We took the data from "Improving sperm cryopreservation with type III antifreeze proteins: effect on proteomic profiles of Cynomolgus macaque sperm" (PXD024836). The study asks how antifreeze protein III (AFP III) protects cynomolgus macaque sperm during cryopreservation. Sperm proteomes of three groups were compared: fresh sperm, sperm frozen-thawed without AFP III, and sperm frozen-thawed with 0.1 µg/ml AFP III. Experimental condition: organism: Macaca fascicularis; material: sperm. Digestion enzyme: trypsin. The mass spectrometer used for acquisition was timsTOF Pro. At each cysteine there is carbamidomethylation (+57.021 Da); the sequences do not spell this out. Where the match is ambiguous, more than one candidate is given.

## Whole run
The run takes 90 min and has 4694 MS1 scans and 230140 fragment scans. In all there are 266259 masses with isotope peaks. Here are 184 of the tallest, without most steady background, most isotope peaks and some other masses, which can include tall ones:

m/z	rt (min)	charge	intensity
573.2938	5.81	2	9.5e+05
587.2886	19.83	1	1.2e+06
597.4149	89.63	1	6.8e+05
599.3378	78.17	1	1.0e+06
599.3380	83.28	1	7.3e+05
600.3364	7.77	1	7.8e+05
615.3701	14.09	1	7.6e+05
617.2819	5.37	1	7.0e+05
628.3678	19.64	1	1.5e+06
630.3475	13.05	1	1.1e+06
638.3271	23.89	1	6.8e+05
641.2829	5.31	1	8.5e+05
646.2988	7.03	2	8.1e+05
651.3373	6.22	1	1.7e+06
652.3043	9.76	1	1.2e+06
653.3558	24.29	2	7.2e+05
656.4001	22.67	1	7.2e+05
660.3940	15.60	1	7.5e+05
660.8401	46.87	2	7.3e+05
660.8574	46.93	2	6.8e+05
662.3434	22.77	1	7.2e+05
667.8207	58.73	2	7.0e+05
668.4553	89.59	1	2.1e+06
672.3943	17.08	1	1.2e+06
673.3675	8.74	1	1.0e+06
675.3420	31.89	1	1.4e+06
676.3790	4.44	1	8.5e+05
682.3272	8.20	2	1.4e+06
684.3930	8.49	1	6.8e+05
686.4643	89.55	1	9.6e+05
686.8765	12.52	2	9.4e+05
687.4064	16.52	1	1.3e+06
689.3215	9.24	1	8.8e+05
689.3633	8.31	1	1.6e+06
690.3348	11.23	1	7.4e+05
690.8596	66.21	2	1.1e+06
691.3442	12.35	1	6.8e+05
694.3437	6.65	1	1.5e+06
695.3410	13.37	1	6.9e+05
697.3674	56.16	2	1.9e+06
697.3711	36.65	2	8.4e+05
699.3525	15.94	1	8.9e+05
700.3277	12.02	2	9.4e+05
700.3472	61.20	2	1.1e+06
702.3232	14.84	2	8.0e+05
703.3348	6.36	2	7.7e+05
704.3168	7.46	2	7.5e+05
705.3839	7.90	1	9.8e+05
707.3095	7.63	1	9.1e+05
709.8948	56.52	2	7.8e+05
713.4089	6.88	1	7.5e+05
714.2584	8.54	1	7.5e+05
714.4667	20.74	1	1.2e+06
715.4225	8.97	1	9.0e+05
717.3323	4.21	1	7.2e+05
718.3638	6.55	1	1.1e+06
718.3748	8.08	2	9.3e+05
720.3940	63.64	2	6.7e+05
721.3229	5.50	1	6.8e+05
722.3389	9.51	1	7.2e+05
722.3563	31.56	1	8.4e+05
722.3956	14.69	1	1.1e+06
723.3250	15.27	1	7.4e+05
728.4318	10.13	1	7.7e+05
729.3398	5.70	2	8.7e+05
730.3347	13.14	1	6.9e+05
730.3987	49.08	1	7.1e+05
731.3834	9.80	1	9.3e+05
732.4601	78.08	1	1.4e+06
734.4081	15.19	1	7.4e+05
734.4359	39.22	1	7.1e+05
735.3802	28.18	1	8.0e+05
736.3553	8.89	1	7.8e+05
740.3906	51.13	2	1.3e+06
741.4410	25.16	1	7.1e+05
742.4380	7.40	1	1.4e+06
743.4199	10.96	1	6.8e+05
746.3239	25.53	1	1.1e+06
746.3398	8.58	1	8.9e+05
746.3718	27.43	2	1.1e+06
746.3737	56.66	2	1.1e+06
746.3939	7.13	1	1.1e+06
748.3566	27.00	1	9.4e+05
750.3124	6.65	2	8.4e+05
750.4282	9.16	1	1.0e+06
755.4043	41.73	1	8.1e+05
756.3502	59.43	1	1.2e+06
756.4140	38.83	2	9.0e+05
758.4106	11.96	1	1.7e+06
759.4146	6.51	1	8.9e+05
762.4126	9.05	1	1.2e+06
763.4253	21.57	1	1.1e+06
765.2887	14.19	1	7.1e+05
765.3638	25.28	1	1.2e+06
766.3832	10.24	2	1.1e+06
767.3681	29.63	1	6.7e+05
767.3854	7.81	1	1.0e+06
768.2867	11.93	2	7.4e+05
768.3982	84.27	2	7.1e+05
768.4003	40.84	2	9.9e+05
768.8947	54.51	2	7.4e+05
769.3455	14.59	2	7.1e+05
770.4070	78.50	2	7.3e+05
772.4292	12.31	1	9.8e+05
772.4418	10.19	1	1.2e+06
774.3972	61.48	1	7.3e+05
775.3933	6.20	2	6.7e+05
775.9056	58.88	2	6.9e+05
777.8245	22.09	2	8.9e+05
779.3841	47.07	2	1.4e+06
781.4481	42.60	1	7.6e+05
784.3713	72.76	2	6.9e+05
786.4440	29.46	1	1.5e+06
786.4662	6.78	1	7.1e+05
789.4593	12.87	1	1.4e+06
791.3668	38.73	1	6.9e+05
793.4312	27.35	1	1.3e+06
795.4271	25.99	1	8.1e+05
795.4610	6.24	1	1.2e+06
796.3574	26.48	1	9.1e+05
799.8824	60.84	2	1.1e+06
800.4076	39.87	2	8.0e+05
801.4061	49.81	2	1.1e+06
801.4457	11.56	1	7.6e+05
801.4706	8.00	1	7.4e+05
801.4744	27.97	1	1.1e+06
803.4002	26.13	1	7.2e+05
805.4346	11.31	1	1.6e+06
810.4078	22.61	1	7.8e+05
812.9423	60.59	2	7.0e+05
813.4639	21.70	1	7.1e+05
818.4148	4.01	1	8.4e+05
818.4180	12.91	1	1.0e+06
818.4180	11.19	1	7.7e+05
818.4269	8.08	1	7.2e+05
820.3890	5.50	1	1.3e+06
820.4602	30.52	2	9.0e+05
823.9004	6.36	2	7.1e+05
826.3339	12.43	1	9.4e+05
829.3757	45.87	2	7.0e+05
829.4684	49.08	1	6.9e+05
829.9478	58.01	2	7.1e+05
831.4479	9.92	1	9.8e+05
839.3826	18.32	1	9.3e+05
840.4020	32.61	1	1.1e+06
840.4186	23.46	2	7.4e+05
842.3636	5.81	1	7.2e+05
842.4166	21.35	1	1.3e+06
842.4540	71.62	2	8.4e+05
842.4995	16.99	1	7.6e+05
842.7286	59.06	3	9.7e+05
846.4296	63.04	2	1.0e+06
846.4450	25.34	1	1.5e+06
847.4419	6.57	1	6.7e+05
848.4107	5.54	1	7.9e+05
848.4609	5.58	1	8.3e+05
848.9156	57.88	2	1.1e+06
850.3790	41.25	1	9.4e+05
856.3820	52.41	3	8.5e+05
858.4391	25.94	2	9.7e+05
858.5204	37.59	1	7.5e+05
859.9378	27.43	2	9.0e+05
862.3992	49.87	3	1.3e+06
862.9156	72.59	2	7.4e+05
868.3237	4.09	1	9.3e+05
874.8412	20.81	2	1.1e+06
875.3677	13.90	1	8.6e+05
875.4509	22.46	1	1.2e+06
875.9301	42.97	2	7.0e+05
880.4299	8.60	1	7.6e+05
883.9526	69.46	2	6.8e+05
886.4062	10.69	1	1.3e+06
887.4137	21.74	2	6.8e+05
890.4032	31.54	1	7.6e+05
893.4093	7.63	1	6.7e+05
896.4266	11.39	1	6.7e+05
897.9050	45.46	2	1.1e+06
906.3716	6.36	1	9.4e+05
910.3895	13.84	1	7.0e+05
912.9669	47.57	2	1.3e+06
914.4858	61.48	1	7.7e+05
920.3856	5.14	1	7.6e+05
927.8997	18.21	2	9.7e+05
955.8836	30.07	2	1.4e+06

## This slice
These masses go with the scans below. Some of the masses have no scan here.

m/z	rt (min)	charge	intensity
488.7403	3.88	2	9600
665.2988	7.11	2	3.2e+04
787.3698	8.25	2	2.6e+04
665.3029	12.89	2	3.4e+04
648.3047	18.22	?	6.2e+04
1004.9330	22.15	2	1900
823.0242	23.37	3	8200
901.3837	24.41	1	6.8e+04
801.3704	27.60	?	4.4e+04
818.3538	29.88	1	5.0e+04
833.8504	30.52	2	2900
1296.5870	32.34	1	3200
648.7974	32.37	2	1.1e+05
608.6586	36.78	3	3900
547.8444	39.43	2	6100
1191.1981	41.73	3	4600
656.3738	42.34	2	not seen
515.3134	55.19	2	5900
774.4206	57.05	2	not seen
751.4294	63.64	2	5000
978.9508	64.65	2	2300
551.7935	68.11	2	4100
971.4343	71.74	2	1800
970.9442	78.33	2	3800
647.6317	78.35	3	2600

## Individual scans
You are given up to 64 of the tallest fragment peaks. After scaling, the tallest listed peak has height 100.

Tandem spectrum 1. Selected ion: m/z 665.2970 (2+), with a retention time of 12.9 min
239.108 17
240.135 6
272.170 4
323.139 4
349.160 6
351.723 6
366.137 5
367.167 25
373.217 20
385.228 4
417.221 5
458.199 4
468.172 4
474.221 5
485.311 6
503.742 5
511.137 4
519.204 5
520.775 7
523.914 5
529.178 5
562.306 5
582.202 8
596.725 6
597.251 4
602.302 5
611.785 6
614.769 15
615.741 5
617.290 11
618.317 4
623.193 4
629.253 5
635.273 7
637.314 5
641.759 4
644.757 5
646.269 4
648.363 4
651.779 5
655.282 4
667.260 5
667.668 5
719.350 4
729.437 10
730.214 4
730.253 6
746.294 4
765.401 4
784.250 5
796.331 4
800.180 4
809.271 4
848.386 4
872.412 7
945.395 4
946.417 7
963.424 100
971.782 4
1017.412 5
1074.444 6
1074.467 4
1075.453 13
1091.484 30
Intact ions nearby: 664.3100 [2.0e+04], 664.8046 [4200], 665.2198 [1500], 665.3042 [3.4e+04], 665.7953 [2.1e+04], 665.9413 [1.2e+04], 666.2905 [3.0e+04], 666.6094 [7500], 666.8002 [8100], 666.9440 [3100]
Peak annotations: 272.170 y(2)+ | 373.217 y(3)+ | 963.424 y(8)+ | 1091.484 y(9)+ | 614.769 y(10)++ | 239.108 b(2)+ | 367.167 b(3)+ | 617.290 y(5)-H2O+ | 946.417 y(8)-NH3+ | 1074.467 y(9)-NH3+ | 349.160 b(3)-H2O+
Match: THQPACFDTPR - 99%

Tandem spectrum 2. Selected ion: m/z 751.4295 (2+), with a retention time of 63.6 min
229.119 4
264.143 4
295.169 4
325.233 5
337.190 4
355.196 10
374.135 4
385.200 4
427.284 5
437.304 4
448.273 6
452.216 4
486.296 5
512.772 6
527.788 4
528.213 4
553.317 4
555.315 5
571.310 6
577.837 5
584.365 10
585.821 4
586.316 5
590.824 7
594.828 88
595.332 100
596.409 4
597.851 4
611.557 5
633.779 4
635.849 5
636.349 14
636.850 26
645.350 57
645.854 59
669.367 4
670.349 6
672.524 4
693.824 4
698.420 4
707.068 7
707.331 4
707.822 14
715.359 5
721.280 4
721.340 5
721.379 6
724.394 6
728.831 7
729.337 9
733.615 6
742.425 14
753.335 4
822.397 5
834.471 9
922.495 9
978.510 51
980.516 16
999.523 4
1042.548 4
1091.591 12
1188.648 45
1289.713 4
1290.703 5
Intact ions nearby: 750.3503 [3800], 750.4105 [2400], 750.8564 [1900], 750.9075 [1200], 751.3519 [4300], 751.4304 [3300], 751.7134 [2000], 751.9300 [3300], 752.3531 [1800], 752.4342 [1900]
Peak annotations: 448.273 y(4)+ | 721.379 y(6)+ | 834.471 y(7)+ | 978.510 y(9)+ | 1091.591 y(10)+ | 1188.648 y(11)+ | 594.828 y(11)++ | 1289.713 y(12)+ | 645.350 y(12)++ | 585.821 y(11)-H2O++ | 586.316 y(11)-NH3++ | 636.349 y(12)-H2O++ | 636.850 y(12)-NH3++ | 742.425 p-H2O++ | 355.196 int. PLGS | 595.332 y(11)++ M+1 | 645.854 y(12)++ M+1
Match: VLTPLGSLSWTTVK - 99%

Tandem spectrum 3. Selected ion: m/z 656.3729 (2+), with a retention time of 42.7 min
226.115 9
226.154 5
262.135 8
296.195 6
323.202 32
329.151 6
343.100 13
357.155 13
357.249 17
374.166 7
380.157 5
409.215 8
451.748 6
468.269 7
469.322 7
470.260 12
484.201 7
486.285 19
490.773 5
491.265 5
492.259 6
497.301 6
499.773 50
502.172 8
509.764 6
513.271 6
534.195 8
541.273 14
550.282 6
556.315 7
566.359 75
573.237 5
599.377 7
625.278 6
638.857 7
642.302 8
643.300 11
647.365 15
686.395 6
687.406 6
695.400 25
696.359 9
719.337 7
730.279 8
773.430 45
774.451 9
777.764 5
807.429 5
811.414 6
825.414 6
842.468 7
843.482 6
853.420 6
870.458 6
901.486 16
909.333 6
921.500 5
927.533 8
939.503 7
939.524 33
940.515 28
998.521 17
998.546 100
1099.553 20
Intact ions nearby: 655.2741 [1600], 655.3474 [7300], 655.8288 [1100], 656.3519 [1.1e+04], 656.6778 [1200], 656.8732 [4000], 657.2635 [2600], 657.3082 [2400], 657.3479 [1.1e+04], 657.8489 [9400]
Peak annotations: 357.249 y(3)+ | 486.285 y(4)+ | 599.377 y(5)+ | 686.395 y(6)+ | 773.430 y(7)+ | 901.486 y(8)+ | 998.546 y(9)+ | 499.773 y(9)++ | 556.315 y(10)++ | 468.269 y(4)-H2O+ | 490.773 y(9)-H2O++ | 491.265 y(9)-NH3++ | 296.195 b(3)-H2O+ | 696.359 b(7)-NH3+ | 647.365 p-H2O++ | 642.302 int. PQSSLE
Match: LSIPQSSLEPLK - 99%

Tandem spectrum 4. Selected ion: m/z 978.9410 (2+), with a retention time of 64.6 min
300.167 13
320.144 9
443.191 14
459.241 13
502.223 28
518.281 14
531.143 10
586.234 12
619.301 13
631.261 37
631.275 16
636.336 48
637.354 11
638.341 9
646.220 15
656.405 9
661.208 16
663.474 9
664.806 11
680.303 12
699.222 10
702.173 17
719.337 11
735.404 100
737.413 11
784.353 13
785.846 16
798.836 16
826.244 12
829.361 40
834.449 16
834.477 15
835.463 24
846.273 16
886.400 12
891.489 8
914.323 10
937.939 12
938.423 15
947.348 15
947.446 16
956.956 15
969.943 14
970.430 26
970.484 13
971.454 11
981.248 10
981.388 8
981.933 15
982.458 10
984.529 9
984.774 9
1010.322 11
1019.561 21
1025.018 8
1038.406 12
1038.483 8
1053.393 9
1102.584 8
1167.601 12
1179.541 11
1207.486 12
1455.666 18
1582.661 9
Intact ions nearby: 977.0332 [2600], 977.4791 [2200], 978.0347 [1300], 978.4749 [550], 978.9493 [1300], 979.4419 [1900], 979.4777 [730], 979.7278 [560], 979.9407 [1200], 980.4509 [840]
Peak annotations: 636.336 y(5)+ | 735.404 y(6)+ | 834.477 y(7)+ | 1019.561 y(9)+ | 1455.666 y(12)+ | 785.846 y(13)++ | 829.361 y(14)++ | 300.167 b(2)+ | 502.223 b(4)+ | 631.275 b(5)+ | 1582.661 b(13)+ | 1102.584 y(10)-CH4SO+ | 719.337 y(12)-H2O++ | 969.943 p-H2O++ | 970.430 p-NH3++
Match: WLSDECM[+15.9949]NAVVNFLSR - 99%

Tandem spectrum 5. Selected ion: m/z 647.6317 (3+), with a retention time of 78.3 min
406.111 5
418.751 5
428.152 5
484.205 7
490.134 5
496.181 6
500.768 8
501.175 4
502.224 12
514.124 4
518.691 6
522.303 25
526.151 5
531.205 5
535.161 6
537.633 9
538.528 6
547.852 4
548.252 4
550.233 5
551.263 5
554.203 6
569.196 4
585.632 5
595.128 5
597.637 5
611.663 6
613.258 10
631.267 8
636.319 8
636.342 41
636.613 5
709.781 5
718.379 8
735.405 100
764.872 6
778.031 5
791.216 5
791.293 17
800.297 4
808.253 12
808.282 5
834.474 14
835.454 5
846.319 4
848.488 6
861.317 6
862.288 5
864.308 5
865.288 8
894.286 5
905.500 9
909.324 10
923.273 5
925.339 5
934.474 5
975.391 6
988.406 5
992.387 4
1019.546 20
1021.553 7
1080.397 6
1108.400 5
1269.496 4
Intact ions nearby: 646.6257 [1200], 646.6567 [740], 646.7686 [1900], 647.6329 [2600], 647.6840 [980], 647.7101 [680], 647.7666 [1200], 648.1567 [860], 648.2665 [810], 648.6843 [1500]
Against scan 4, this peptide measures about 15.99 Da lighter. Recurring here: scan 4's b(4)+, b(5)+, y(5)+, y(6)+, y(7)+ and y(9)+.
Peak annotations: 522.303 y(4)+ | 636.342 y(5)+ | 735.405 y(6)+ | 834.474 y(7)+ | 905.500 y(8)+ | 1019.546 y(9)+ | 502.224 b(4)+ | 631.267 b(5)+ | 791.293 b(6)+ | 718.379 y(6)-NH3+ | 484.205 b(4)-H2O+ | 613.258 b(5)-H2O+ | 535.161 int. ECMN
Match: WLSDECMNAVVNFLSR - 99%

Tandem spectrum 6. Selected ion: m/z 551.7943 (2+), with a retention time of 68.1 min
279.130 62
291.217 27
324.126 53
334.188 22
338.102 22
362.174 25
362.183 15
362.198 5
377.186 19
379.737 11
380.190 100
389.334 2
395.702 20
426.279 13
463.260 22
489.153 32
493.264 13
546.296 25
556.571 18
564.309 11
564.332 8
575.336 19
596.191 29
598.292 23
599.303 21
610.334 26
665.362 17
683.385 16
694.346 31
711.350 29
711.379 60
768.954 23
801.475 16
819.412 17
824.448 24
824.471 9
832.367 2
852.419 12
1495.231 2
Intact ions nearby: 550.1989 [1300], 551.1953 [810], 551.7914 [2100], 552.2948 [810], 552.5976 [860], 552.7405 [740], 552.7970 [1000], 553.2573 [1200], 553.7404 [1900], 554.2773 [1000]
Peak annotations: 279.130 y(2)+ | 610.334 y(5)+ | 380.190 b(3)+ | 493.264 b(4)+ | 564.309 b(5)+ | 711.379 b(6)+ | 824.471 b(7)+ | 362.183 b(3)-H2O+ | 546.296 b(5)-H2O+ | 683.385 a(6)+
Match: EIHLAFLPY - 99%

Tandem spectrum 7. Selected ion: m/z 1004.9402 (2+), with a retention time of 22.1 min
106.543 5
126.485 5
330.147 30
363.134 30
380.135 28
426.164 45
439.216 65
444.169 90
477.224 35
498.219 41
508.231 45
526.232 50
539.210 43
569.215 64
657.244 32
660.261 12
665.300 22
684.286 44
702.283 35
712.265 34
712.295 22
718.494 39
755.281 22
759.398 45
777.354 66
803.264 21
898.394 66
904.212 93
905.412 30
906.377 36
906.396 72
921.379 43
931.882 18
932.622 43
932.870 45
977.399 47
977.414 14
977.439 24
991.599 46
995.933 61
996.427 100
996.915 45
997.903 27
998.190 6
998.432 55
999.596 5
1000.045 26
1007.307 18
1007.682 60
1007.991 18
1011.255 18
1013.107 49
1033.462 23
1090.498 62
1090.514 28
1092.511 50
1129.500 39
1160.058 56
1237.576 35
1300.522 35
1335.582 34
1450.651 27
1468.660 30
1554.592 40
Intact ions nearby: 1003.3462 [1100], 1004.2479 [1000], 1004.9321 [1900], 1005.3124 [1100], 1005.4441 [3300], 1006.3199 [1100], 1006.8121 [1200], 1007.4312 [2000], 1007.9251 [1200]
Peak annotations: 439.216 y(3)+ | 777.354 y(6)+ | 906.396 y(7)+ | 977.439 y(8)+ | 1090.514 y(9)+ | 1237.576 y(10)+ | 444.169 b(4)+ | 931.882 b(16)++ | 508.231 y(4)-H2O+ | 426.164 b(4)-H2O+ | 755.281 b(7)-NH3+ | 995.933 p-H2O++ | 996.427 p-NH3++
Match: AEQDVDNFLAENHSYEK - 99%

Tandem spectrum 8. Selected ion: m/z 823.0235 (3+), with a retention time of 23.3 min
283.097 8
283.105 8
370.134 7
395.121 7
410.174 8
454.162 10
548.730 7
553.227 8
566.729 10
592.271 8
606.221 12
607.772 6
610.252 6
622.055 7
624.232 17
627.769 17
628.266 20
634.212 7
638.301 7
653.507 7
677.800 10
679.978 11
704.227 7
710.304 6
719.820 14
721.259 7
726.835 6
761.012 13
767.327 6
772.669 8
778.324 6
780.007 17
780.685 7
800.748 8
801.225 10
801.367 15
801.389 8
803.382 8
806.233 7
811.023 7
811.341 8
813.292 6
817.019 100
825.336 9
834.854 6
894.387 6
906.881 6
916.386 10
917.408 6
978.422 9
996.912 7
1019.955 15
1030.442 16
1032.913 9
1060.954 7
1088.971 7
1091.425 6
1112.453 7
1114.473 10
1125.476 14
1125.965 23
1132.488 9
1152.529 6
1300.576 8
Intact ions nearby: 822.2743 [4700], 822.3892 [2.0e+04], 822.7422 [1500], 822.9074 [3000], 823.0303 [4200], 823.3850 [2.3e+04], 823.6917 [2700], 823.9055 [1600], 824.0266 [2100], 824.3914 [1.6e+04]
Peak annotations: 638.301 y(6)+ | 801.367 y(7)+ | 916.386 y(8)+ | 1030.442 y(9)+ | 627.769 y(11)++ | 726.835 y(13)++ | 780.007 y(21)+++ | 624.232 b(6)+ | 370.134 b(7)++ | 1114.473 b(10)+ | 1300.576 b(12)+ | 996.912 b(17)++ | 1060.954 b(19)++ | 1125.476 b(20)++ | 1132.488 y(20)-NH3++ | 283.105 b(3)-H2O+ | 606.221 b(6)-H2O+ | 721.259 b(7)-H2O+ | 548.730 b(10)-H2O++ | 710.304 b(13)-H2O++ | 767.327 b(14)-H2O++ | 825.336 b(15)-NH3++ | 906.881 b(16)-NH3++ | 817.019 p-H2O+++ | 454.162 int. SHND | 628.266 y(11)++ M+1
Match: EGNEGHDLYVVSHNDYYAGEAK - 99%

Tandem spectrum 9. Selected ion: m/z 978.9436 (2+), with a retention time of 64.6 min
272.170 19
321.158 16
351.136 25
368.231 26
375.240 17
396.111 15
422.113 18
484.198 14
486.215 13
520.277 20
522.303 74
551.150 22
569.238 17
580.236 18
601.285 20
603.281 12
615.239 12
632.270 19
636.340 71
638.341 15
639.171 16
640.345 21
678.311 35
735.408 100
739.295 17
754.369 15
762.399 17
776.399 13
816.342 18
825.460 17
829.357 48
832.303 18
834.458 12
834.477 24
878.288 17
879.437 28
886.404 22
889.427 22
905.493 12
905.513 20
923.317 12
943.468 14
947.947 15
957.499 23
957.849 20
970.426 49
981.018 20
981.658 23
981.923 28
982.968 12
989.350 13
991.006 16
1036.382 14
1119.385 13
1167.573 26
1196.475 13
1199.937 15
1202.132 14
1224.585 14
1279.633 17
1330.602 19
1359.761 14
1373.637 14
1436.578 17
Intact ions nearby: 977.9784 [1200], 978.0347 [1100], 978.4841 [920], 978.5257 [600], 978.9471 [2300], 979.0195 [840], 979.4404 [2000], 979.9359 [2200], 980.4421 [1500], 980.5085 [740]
Same precursor as scan 4 and at about the same time. Shared peaks include that scan's y(5)+, y(6)+, y(7)+ and y(14)++.
Peak annotations: 522.303 y(4)+ | 636.340 y(5)+ | 735.408 y(6)+ | 834.477 y(7)+ | 905.513 y(8)+ | 829.357 y(14)++ | 272.170 a(2)+ | 970.426 p-NH3++ | 422.113 int. CM[+15.9949]N | 551.150 int. ECM[+15.9949]N
Match: WLSDECM[+15.9949]NAVVNFLSR - 90%

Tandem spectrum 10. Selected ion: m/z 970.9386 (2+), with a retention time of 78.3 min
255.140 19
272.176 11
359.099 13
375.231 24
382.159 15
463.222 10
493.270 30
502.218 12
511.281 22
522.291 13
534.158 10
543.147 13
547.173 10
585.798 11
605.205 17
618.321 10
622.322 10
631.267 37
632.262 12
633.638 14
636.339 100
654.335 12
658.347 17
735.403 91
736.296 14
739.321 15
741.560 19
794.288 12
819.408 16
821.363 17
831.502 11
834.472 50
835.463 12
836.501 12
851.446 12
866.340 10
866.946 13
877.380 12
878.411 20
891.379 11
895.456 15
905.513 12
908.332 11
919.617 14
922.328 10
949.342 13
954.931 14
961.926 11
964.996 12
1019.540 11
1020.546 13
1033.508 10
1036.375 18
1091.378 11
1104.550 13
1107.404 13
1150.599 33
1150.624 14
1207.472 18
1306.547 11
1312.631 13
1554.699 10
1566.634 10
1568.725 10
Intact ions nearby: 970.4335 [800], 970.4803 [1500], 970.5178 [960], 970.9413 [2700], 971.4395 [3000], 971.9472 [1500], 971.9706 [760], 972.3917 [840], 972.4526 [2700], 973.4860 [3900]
The same neutral mass as scan 5, at another charge and at about the same time. Recurring here: that scan's b(4)+, b(5)+, y(4)+, y(5)+, y(6)+, y(7)+, y(8)+ and y(9)+.
Peak annotations: 375.231 y(3)+ | 522.291 y(4)+ | 636.339 y(5)+ | 735.403 y(6)+ | 834.472 y(7)+ | 905.513 y(8)+ | 1019.540 y(9)+ | 1150.599 y(10)+ | 1554.699 y(13)+ | 821.363 y(14)++ | 502.218 b(4)+ | 631.267 b(5)+ | 922.328 b(7)+ | 1036.375 b(8)+ | 1107.404 b(9)+ | 1566.634 b(13)+ | 618.321 y(5)-H2O+ | 272.176 a(2)+ | 961.926 p-H2O++ | 1020.546 y(9)+ M+1
Match: WLSDECMNAVVNFLSR - 99%

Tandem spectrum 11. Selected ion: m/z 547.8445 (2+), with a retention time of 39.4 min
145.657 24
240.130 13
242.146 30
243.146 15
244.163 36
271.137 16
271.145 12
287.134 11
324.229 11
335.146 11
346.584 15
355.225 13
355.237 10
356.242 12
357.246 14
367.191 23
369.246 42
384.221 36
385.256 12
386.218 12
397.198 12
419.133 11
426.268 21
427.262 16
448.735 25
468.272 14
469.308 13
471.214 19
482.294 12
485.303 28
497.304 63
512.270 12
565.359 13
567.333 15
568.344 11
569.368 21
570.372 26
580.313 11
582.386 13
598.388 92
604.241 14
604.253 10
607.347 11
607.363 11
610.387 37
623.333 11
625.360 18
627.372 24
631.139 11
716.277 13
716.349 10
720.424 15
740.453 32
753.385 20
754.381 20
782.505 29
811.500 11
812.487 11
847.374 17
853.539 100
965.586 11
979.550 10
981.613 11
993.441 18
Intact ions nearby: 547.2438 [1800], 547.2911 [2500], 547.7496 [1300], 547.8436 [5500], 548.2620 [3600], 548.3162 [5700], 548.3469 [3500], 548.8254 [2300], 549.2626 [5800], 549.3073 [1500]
Peak annotations: 244.163 y(2)+ | 357.246 y(3)+ | 485.303 y(4)+ | 598.388 y(5)+ | 356.242 y(6)++ | 782.505 y(7)+ | 853.539 y(8)+ | 981.613 y(9)+ | 242.146 b(2)+ | 384.221 b(4)+ | 497.304 b(5)+ | 610.387 b(6)+ | 468.272 y(4)-NH3+ | 367.191 b(4)-NH3+ | 720.424 b(7)-H2O+ | 469.308 a(5)+ | 271.137 int. QAA | 369.246 int. AAII | 426.268 int. AIIQ
Match: IQAAIIQIPK - 99%

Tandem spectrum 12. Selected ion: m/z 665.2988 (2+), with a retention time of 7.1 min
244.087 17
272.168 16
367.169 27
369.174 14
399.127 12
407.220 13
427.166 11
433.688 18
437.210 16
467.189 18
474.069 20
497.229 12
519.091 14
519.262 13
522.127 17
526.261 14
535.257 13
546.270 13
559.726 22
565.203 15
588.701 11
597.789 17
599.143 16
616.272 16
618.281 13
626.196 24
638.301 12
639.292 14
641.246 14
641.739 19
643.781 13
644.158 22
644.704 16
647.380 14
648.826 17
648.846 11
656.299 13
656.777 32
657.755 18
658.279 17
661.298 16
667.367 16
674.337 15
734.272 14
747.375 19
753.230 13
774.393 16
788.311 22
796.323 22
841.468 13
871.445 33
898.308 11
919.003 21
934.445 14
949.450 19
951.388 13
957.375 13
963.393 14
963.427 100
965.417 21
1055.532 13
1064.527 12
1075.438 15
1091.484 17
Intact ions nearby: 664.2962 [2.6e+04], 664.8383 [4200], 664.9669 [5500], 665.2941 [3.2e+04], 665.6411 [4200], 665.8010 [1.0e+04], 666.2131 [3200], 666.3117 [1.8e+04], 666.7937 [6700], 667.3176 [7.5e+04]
Same precursor as scan 1, but 6 min earlier. Shared peaks include scan 1's b(3)+, y(2)+, y(8)+ and y(9)+.
Peak annotations: 272.168 y(2)+ | 433.688 y(7)++ | 963.427 y(8)+ | 1091.484 y(9)+ | 367.169 b(3)+ | 535.257 b(5)+ | 957.375 b(8)+ | 618.281 y(5)-NH3+ | 656.299 p-H2O++ | 656.777 p-NH3++
Match: THQPACFDTPR - 99%

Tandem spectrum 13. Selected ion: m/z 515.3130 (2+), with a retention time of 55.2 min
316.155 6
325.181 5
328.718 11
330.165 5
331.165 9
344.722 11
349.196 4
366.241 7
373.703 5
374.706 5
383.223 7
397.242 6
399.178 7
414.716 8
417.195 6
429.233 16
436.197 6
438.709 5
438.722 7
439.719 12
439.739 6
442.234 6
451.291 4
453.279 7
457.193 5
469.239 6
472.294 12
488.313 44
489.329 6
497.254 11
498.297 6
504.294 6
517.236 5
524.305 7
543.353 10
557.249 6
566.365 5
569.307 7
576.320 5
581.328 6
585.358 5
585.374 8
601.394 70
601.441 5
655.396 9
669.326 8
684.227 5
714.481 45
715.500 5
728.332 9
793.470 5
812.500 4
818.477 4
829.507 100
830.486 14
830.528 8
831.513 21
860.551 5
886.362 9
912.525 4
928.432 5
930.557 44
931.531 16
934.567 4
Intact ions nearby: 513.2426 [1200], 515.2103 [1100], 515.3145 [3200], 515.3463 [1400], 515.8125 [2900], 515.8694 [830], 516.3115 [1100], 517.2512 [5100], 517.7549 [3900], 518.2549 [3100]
Peak annotations: 488.313 y(4)+ | 601.394 y(5)+ | 714.481 y(6)+ | 829.507 y(7)+ | 930.557 y(8)+ | 316.155 b(3)+ | 429.233 b(4)+ | 812.500 y(7)-NH3+ | 524.305 b(5)-H2O+ | 330.165 int. TDL
Match: VTDLISLIR - 99%

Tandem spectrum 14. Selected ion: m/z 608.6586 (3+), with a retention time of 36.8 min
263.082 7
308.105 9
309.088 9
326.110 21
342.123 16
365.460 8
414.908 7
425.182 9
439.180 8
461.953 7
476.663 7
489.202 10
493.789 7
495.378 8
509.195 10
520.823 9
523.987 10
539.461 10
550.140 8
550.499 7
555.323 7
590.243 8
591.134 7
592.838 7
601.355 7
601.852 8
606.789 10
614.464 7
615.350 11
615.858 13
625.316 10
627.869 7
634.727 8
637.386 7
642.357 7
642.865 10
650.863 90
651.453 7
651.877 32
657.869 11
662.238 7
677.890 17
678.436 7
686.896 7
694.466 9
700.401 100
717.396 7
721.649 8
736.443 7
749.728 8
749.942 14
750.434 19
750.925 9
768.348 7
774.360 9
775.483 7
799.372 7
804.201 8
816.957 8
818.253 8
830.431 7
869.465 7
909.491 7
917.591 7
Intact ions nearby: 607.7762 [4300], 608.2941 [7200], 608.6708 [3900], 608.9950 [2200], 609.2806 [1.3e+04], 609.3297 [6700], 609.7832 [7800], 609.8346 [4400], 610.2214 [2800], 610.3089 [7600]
Peak annotations: 326.110 y(2)+ | 425.182 y(3)+ | 775.483 b(7)+ | 615.350 b(11)++ | 650.863 b(12)++ | 700.401 b(13)++ | 749.942 b(14)++ | 308.105 y(2)-H2O+ | 642.357 b(12)-NH3++ | 625.316 int. PEDLAV | 642.865 b(12)-NH3++ M+1
Match: RKPKPPAPEDLAVVCF - 80%; or none of these - 20%

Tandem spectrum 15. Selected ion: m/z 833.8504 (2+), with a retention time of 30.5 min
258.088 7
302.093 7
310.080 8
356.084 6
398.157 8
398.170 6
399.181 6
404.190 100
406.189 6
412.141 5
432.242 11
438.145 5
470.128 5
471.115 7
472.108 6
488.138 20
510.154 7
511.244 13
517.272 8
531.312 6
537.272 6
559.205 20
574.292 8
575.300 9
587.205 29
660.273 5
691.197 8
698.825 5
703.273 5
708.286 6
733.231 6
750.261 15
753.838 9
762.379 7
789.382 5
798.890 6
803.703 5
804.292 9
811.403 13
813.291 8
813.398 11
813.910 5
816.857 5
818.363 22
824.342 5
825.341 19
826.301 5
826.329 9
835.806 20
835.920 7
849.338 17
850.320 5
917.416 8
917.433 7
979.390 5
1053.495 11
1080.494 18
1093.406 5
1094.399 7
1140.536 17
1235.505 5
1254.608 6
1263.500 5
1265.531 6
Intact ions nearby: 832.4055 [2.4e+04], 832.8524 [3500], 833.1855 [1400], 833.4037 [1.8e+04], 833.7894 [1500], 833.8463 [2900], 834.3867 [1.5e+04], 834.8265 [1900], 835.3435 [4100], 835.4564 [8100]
Peak annotations: 404.190 y(3)+ | 517.272 y(4)+ | 574.292 y(5)+ | 818.363 y(7)+ | 917.433 y(8)+ | 1080.494 y(9)+ | 753.838 y(13)++ | 258.088 b(2)+ | 488.138 b(4)+ | 587.205 b(5)+ | 750.261 b(6)+ | 849.338 b(7)+ | 1093.406 b(9)+ | 1263.500 b(11)+ | 470.128 b(4)-H2O+ | 1235.505 a(11)+ | 825.341 p-NH3++ | 302.093 int. EDG
Match: CPDDVYVEDGIPCK - 99%

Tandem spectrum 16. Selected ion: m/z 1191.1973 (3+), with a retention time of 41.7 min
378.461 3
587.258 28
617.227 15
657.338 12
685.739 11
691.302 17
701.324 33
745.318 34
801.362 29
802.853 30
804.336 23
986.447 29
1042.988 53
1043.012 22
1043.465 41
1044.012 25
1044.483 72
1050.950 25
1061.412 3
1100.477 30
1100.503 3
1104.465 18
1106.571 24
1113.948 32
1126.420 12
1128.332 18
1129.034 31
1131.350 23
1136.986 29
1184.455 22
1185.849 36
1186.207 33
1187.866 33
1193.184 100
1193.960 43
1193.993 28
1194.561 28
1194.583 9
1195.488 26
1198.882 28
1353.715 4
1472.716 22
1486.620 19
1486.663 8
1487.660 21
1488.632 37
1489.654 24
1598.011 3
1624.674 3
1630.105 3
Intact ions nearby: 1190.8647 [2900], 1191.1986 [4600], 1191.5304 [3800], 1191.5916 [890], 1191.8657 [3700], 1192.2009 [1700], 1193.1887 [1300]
Peak annotations: 804.336 y(7)+ | 1486.620 y(13)+ | 587.258 b(5)+ | 986.447 b(17)++ | 1042.988 b(18)++
Match: DKDIDPSCQSLLVDEQQIPAEQQENPSGNCR picked at isotope +1 - 35%; or none of these - 65%

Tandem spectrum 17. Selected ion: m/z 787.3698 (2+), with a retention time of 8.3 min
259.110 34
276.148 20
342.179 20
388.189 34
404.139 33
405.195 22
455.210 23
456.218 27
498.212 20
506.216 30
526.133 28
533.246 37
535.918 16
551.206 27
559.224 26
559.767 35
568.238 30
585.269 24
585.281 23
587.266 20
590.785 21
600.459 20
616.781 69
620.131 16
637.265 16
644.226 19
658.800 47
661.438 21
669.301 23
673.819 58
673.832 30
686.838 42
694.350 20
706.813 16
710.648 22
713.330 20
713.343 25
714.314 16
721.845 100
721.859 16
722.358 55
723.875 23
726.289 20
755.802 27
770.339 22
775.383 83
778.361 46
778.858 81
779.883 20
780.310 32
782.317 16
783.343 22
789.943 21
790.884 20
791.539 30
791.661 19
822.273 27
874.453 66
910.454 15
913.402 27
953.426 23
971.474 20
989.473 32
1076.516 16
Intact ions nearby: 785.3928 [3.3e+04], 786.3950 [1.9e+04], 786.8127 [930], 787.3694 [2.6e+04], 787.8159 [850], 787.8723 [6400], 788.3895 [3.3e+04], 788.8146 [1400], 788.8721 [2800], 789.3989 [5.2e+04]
Peak annotations: 276.148 y(2)+ | 405.195 y(3)+ | 533.246 y(4)+ | 775.383 y(6)+ | 874.453 y(7)+ | 989.473 y(8)+ | 559.767 y(9)++ | 616.781 y(10)++ | 721.859 y(12)++ | 342.179 b(3)+ | 456.218 b(4)+ | 585.269 b(5)+ | 913.402 b(8)+ | 585.281 b(10)++ | 714.314 b(12)++ | 971.474 y(8)-H2O+ | 713.343 y(12)-NH3++ | 568.238 b(5)-NH3+ | 782.317 b(7)-NH3+ | 778.361 p-H2O++ | 778.858 p-NH3++
Match: MPLNEDVNKQEEK - 99%

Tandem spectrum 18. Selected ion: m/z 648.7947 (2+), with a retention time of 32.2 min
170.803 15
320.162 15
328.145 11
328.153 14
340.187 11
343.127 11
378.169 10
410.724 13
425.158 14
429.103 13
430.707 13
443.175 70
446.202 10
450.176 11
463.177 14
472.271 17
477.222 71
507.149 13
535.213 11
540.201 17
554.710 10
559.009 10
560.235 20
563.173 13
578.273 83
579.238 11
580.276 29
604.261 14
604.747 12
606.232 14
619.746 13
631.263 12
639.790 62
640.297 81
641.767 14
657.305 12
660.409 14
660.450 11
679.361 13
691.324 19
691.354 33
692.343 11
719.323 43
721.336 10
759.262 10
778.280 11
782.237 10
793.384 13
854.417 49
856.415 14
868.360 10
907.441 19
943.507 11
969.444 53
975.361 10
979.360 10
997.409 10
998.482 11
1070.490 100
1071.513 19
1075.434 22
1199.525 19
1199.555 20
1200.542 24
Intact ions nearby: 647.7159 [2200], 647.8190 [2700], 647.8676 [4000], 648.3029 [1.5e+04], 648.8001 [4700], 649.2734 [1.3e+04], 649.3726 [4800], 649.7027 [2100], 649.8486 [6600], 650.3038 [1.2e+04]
Peak annotations: 477.222 y(5)+ | 578.273 y(6)+ | 691.354 y(7)+ | 854.417 y(8)+ | 969.444 y(9)+ | 1070.490 y(10)+ | 1199.555 y(11)+ | 328.153 b(3)+ | 443.175 b(4)+ | 606.232 b(5)+ | 719.323 b(6)+ | 425.158 b(4)-H2O+ | 1075.434 b(10)-H2O+ | 691.324 a(6)+ | 639.790 p-H2O++ | 640.297 p-NH3++
Match: PETDYLTGTDGK - 99%

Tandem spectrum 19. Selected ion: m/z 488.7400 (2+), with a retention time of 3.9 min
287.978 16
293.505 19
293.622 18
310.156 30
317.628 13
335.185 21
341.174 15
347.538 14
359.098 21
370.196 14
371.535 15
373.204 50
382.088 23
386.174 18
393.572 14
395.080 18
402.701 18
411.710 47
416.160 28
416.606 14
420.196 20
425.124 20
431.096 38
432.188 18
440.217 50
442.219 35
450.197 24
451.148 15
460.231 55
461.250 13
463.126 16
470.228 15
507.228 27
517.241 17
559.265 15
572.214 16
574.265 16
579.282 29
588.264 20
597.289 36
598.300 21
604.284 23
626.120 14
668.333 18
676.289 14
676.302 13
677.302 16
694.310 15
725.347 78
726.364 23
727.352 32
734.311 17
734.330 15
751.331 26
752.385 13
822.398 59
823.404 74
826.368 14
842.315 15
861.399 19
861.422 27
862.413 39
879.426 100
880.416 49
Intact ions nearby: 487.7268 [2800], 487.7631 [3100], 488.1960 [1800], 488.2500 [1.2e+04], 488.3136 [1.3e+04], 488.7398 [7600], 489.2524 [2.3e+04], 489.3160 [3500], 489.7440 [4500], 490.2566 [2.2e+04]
Peak annotations: 373.204 y(3)+ | 460.231 y(4)+ | 597.289 y(5)+ | 668.333 y(6)+ | 725.347 y(7)+ | 822.398 y(8)+ | 411.710 y(8)++ | 879.426 y(9)+ | 440.217 y(9)++ | 517.241 b(6)+ | 604.284 b(7)+ | 442.219 y(4)-H2O+ | 579.282 y(5)-H2O+ | 402.701 y(8)-H2O++ | 861.422 y(9)-H2O+ | 862.413 y(9)-NH3+
Match: PGPGAHSPEK - 99%

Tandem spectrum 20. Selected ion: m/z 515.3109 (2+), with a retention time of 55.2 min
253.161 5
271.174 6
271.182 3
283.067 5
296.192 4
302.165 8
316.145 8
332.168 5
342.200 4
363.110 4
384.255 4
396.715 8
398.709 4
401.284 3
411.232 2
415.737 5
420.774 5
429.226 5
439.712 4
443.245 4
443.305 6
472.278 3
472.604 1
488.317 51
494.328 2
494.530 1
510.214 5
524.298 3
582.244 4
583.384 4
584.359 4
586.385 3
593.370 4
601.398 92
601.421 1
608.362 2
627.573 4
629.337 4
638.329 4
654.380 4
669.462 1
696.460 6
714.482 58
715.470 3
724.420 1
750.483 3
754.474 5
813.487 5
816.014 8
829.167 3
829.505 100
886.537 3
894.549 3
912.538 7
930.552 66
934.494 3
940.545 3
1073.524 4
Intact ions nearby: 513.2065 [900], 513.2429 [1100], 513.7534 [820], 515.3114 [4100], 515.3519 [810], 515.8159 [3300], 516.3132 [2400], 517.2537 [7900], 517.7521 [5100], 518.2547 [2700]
Same precursor as scan 13 and at about the same time. The peaks in common include scan 13's b(4)+, y(4)+, y(5)+, y(6)+, y(7)+ and y(8)+.
Peak annotations: 401.284 y(3)+ | 488.317 y(4)+ | 601.398 y(5)+ | 714.482 y(6)+ | 829.505 y(7)+ | 930.552 y(8)+ | 316.145 b(3)+ | 429.226 b(4)+ | 629.337 b(6)+ | 271.174 y(2)-NH3+ | 384.255 y(3)-NH3+ | 583.384 y(5)-H2O+ | 912.538 y(8)-H2O+ | 524.298 b(5)-H2O+ | 724.420 b(7)-H2O+ | 342.200 int. DLI | 443.245 int. TDLI
Match: VTDLISLIR - 99%

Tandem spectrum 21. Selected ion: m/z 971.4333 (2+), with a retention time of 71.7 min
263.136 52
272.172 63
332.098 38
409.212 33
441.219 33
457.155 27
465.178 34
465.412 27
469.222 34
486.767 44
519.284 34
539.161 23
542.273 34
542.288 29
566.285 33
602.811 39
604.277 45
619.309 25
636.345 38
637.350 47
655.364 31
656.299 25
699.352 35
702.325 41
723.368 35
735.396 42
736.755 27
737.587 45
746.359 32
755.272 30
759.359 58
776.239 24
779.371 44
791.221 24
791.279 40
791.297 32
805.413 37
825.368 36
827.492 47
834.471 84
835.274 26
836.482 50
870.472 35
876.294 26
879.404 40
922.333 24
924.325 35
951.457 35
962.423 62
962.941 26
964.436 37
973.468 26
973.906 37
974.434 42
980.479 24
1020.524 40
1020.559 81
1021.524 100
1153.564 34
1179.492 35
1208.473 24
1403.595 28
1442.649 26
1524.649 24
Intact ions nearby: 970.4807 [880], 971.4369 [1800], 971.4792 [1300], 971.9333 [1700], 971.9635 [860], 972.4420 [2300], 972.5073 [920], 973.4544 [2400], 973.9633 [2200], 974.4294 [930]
Compared with scan 5, this peptide measures about 0.98 Da heavier. The peaks in common include scan 5's b(6)+, y(5)+, y(6)+ and y(7)+.
Peak annotations: 636.345 y(5)+ | 735.396 y(6)+ | 834.471 y(7)+ | 1020.559 y(9)+ | 656.299 y(11)++ | 791.297 b(6)+ | 922.333 b(7)+ | 619.309 y(5)-NH3+ | 272.172 a(2)+ | 962.423 p-H2O++ | 962.941 p-NH3++
Match: WLSDECMN[+0.9840]AVVNFLSR - 55%; or none of these - 45%

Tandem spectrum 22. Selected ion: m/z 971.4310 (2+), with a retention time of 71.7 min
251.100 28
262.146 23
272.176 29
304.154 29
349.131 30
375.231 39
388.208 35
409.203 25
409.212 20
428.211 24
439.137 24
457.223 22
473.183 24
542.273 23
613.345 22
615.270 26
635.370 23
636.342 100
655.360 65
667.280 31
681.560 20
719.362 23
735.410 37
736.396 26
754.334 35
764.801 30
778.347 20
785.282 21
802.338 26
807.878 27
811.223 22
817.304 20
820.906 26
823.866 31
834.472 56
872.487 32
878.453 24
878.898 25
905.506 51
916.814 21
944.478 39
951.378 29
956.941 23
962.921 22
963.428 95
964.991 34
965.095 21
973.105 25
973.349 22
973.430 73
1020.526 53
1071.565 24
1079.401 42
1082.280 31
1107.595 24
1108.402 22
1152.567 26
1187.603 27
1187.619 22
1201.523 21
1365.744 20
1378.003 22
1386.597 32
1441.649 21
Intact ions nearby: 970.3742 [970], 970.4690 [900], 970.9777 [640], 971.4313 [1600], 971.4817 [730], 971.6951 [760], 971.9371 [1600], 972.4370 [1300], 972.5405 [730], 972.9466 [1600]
Compared with scan 5, this peptide measures about 0.97 Da heavier. Shared peaks include that scan's y(5)+, y(6)+, y(7)+ and y(8)+. Moved by the same mass: scan 5's y(9)+ to 1020.526.
Peak annotations: 262.146 y(2)+ | 375.231 y(3)+ | 636.342 y(5)+ | 735.410 y(6)+ | 834.472 y(7)+ | 905.506 y(8)+ | 1020.526 y(9)+ | 778.347 y(13)++ | 1108.402 b(9)+ | 272.176 a(2)+ | 962.921 p-NH3++
Match: WLSDECMN[+0.9840]AVVNFLSR - 80%; or none of these - 20%

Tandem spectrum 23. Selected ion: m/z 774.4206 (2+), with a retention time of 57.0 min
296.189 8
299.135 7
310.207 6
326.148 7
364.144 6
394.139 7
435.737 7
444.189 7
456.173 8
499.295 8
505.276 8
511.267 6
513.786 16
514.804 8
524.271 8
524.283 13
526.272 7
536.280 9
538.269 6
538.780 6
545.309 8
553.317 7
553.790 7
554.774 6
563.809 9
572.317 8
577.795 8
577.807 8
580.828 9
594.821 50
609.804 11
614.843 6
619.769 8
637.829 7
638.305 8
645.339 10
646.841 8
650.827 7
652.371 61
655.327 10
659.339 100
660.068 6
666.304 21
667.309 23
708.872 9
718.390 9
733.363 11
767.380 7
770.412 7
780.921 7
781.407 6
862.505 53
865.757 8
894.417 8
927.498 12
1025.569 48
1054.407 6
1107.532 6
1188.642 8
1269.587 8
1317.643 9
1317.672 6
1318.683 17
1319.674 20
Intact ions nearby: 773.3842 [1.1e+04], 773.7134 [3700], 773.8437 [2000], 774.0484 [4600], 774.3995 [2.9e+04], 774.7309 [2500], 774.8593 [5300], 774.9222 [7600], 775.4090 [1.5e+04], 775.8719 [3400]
Peak annotations: 652.371 b(7)+ | 862.505 b(9)+ | 1025.569 b(10)+ | 1188.642 b(11)+ | 594.821 b(11)++ | 1317.672 b(12)+ | 659.339 b(12)++ | 708.872 b(13)++ | 781.407 y(6)-H2O+ | 536.280 b(6)-NH3+ | 650.827 b(12)-NH3++ | 456.173 int. YYE | 666.304 int. PLYYE
Match: KPVGGNVPLYYEVL - 99%

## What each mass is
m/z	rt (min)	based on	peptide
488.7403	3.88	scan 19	PGPGAHSPEK
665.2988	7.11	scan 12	THQPACFDTPR
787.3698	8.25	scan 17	MPLNEDVNKQEEK
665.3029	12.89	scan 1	THQPACFDTPR
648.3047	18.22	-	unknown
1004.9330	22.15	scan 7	AEQDVDNFLAENHSYEK
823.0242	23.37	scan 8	EGNEGHDLYVVSHNDYYAGEAK
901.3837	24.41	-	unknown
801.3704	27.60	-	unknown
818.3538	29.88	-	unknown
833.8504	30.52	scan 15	CPDDVYVEDGIPCK
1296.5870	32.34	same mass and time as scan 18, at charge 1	PETDYLTGTDGK
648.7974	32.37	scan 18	PETDYLTGTDGK
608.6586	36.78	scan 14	RKPKPPAPEDLAVVCF (uncertain)
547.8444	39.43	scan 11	IQAAIIQIPK
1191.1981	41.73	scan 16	DKDIDPSCQSLLVDEQQIPAEQQENPSGNCR picked at isotope +1 (only a guess)
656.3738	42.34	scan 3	LSIPQSSLEPLK
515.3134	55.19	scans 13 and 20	VTDLISLIR
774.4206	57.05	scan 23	KPVGGNVPLYYEVL
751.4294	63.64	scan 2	VLTPLGSLSWTTVK
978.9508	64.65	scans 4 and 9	WLSDECM[+15.9949]NAVVNFLSR
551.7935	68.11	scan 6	EIHLAFLPY
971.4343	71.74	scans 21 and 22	WLSDECMN[+0.9840]AVVNFLSR (uncertain)
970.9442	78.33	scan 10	WLSDECMNAVVNFLSR
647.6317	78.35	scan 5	WLSDECMNAVVNFLSR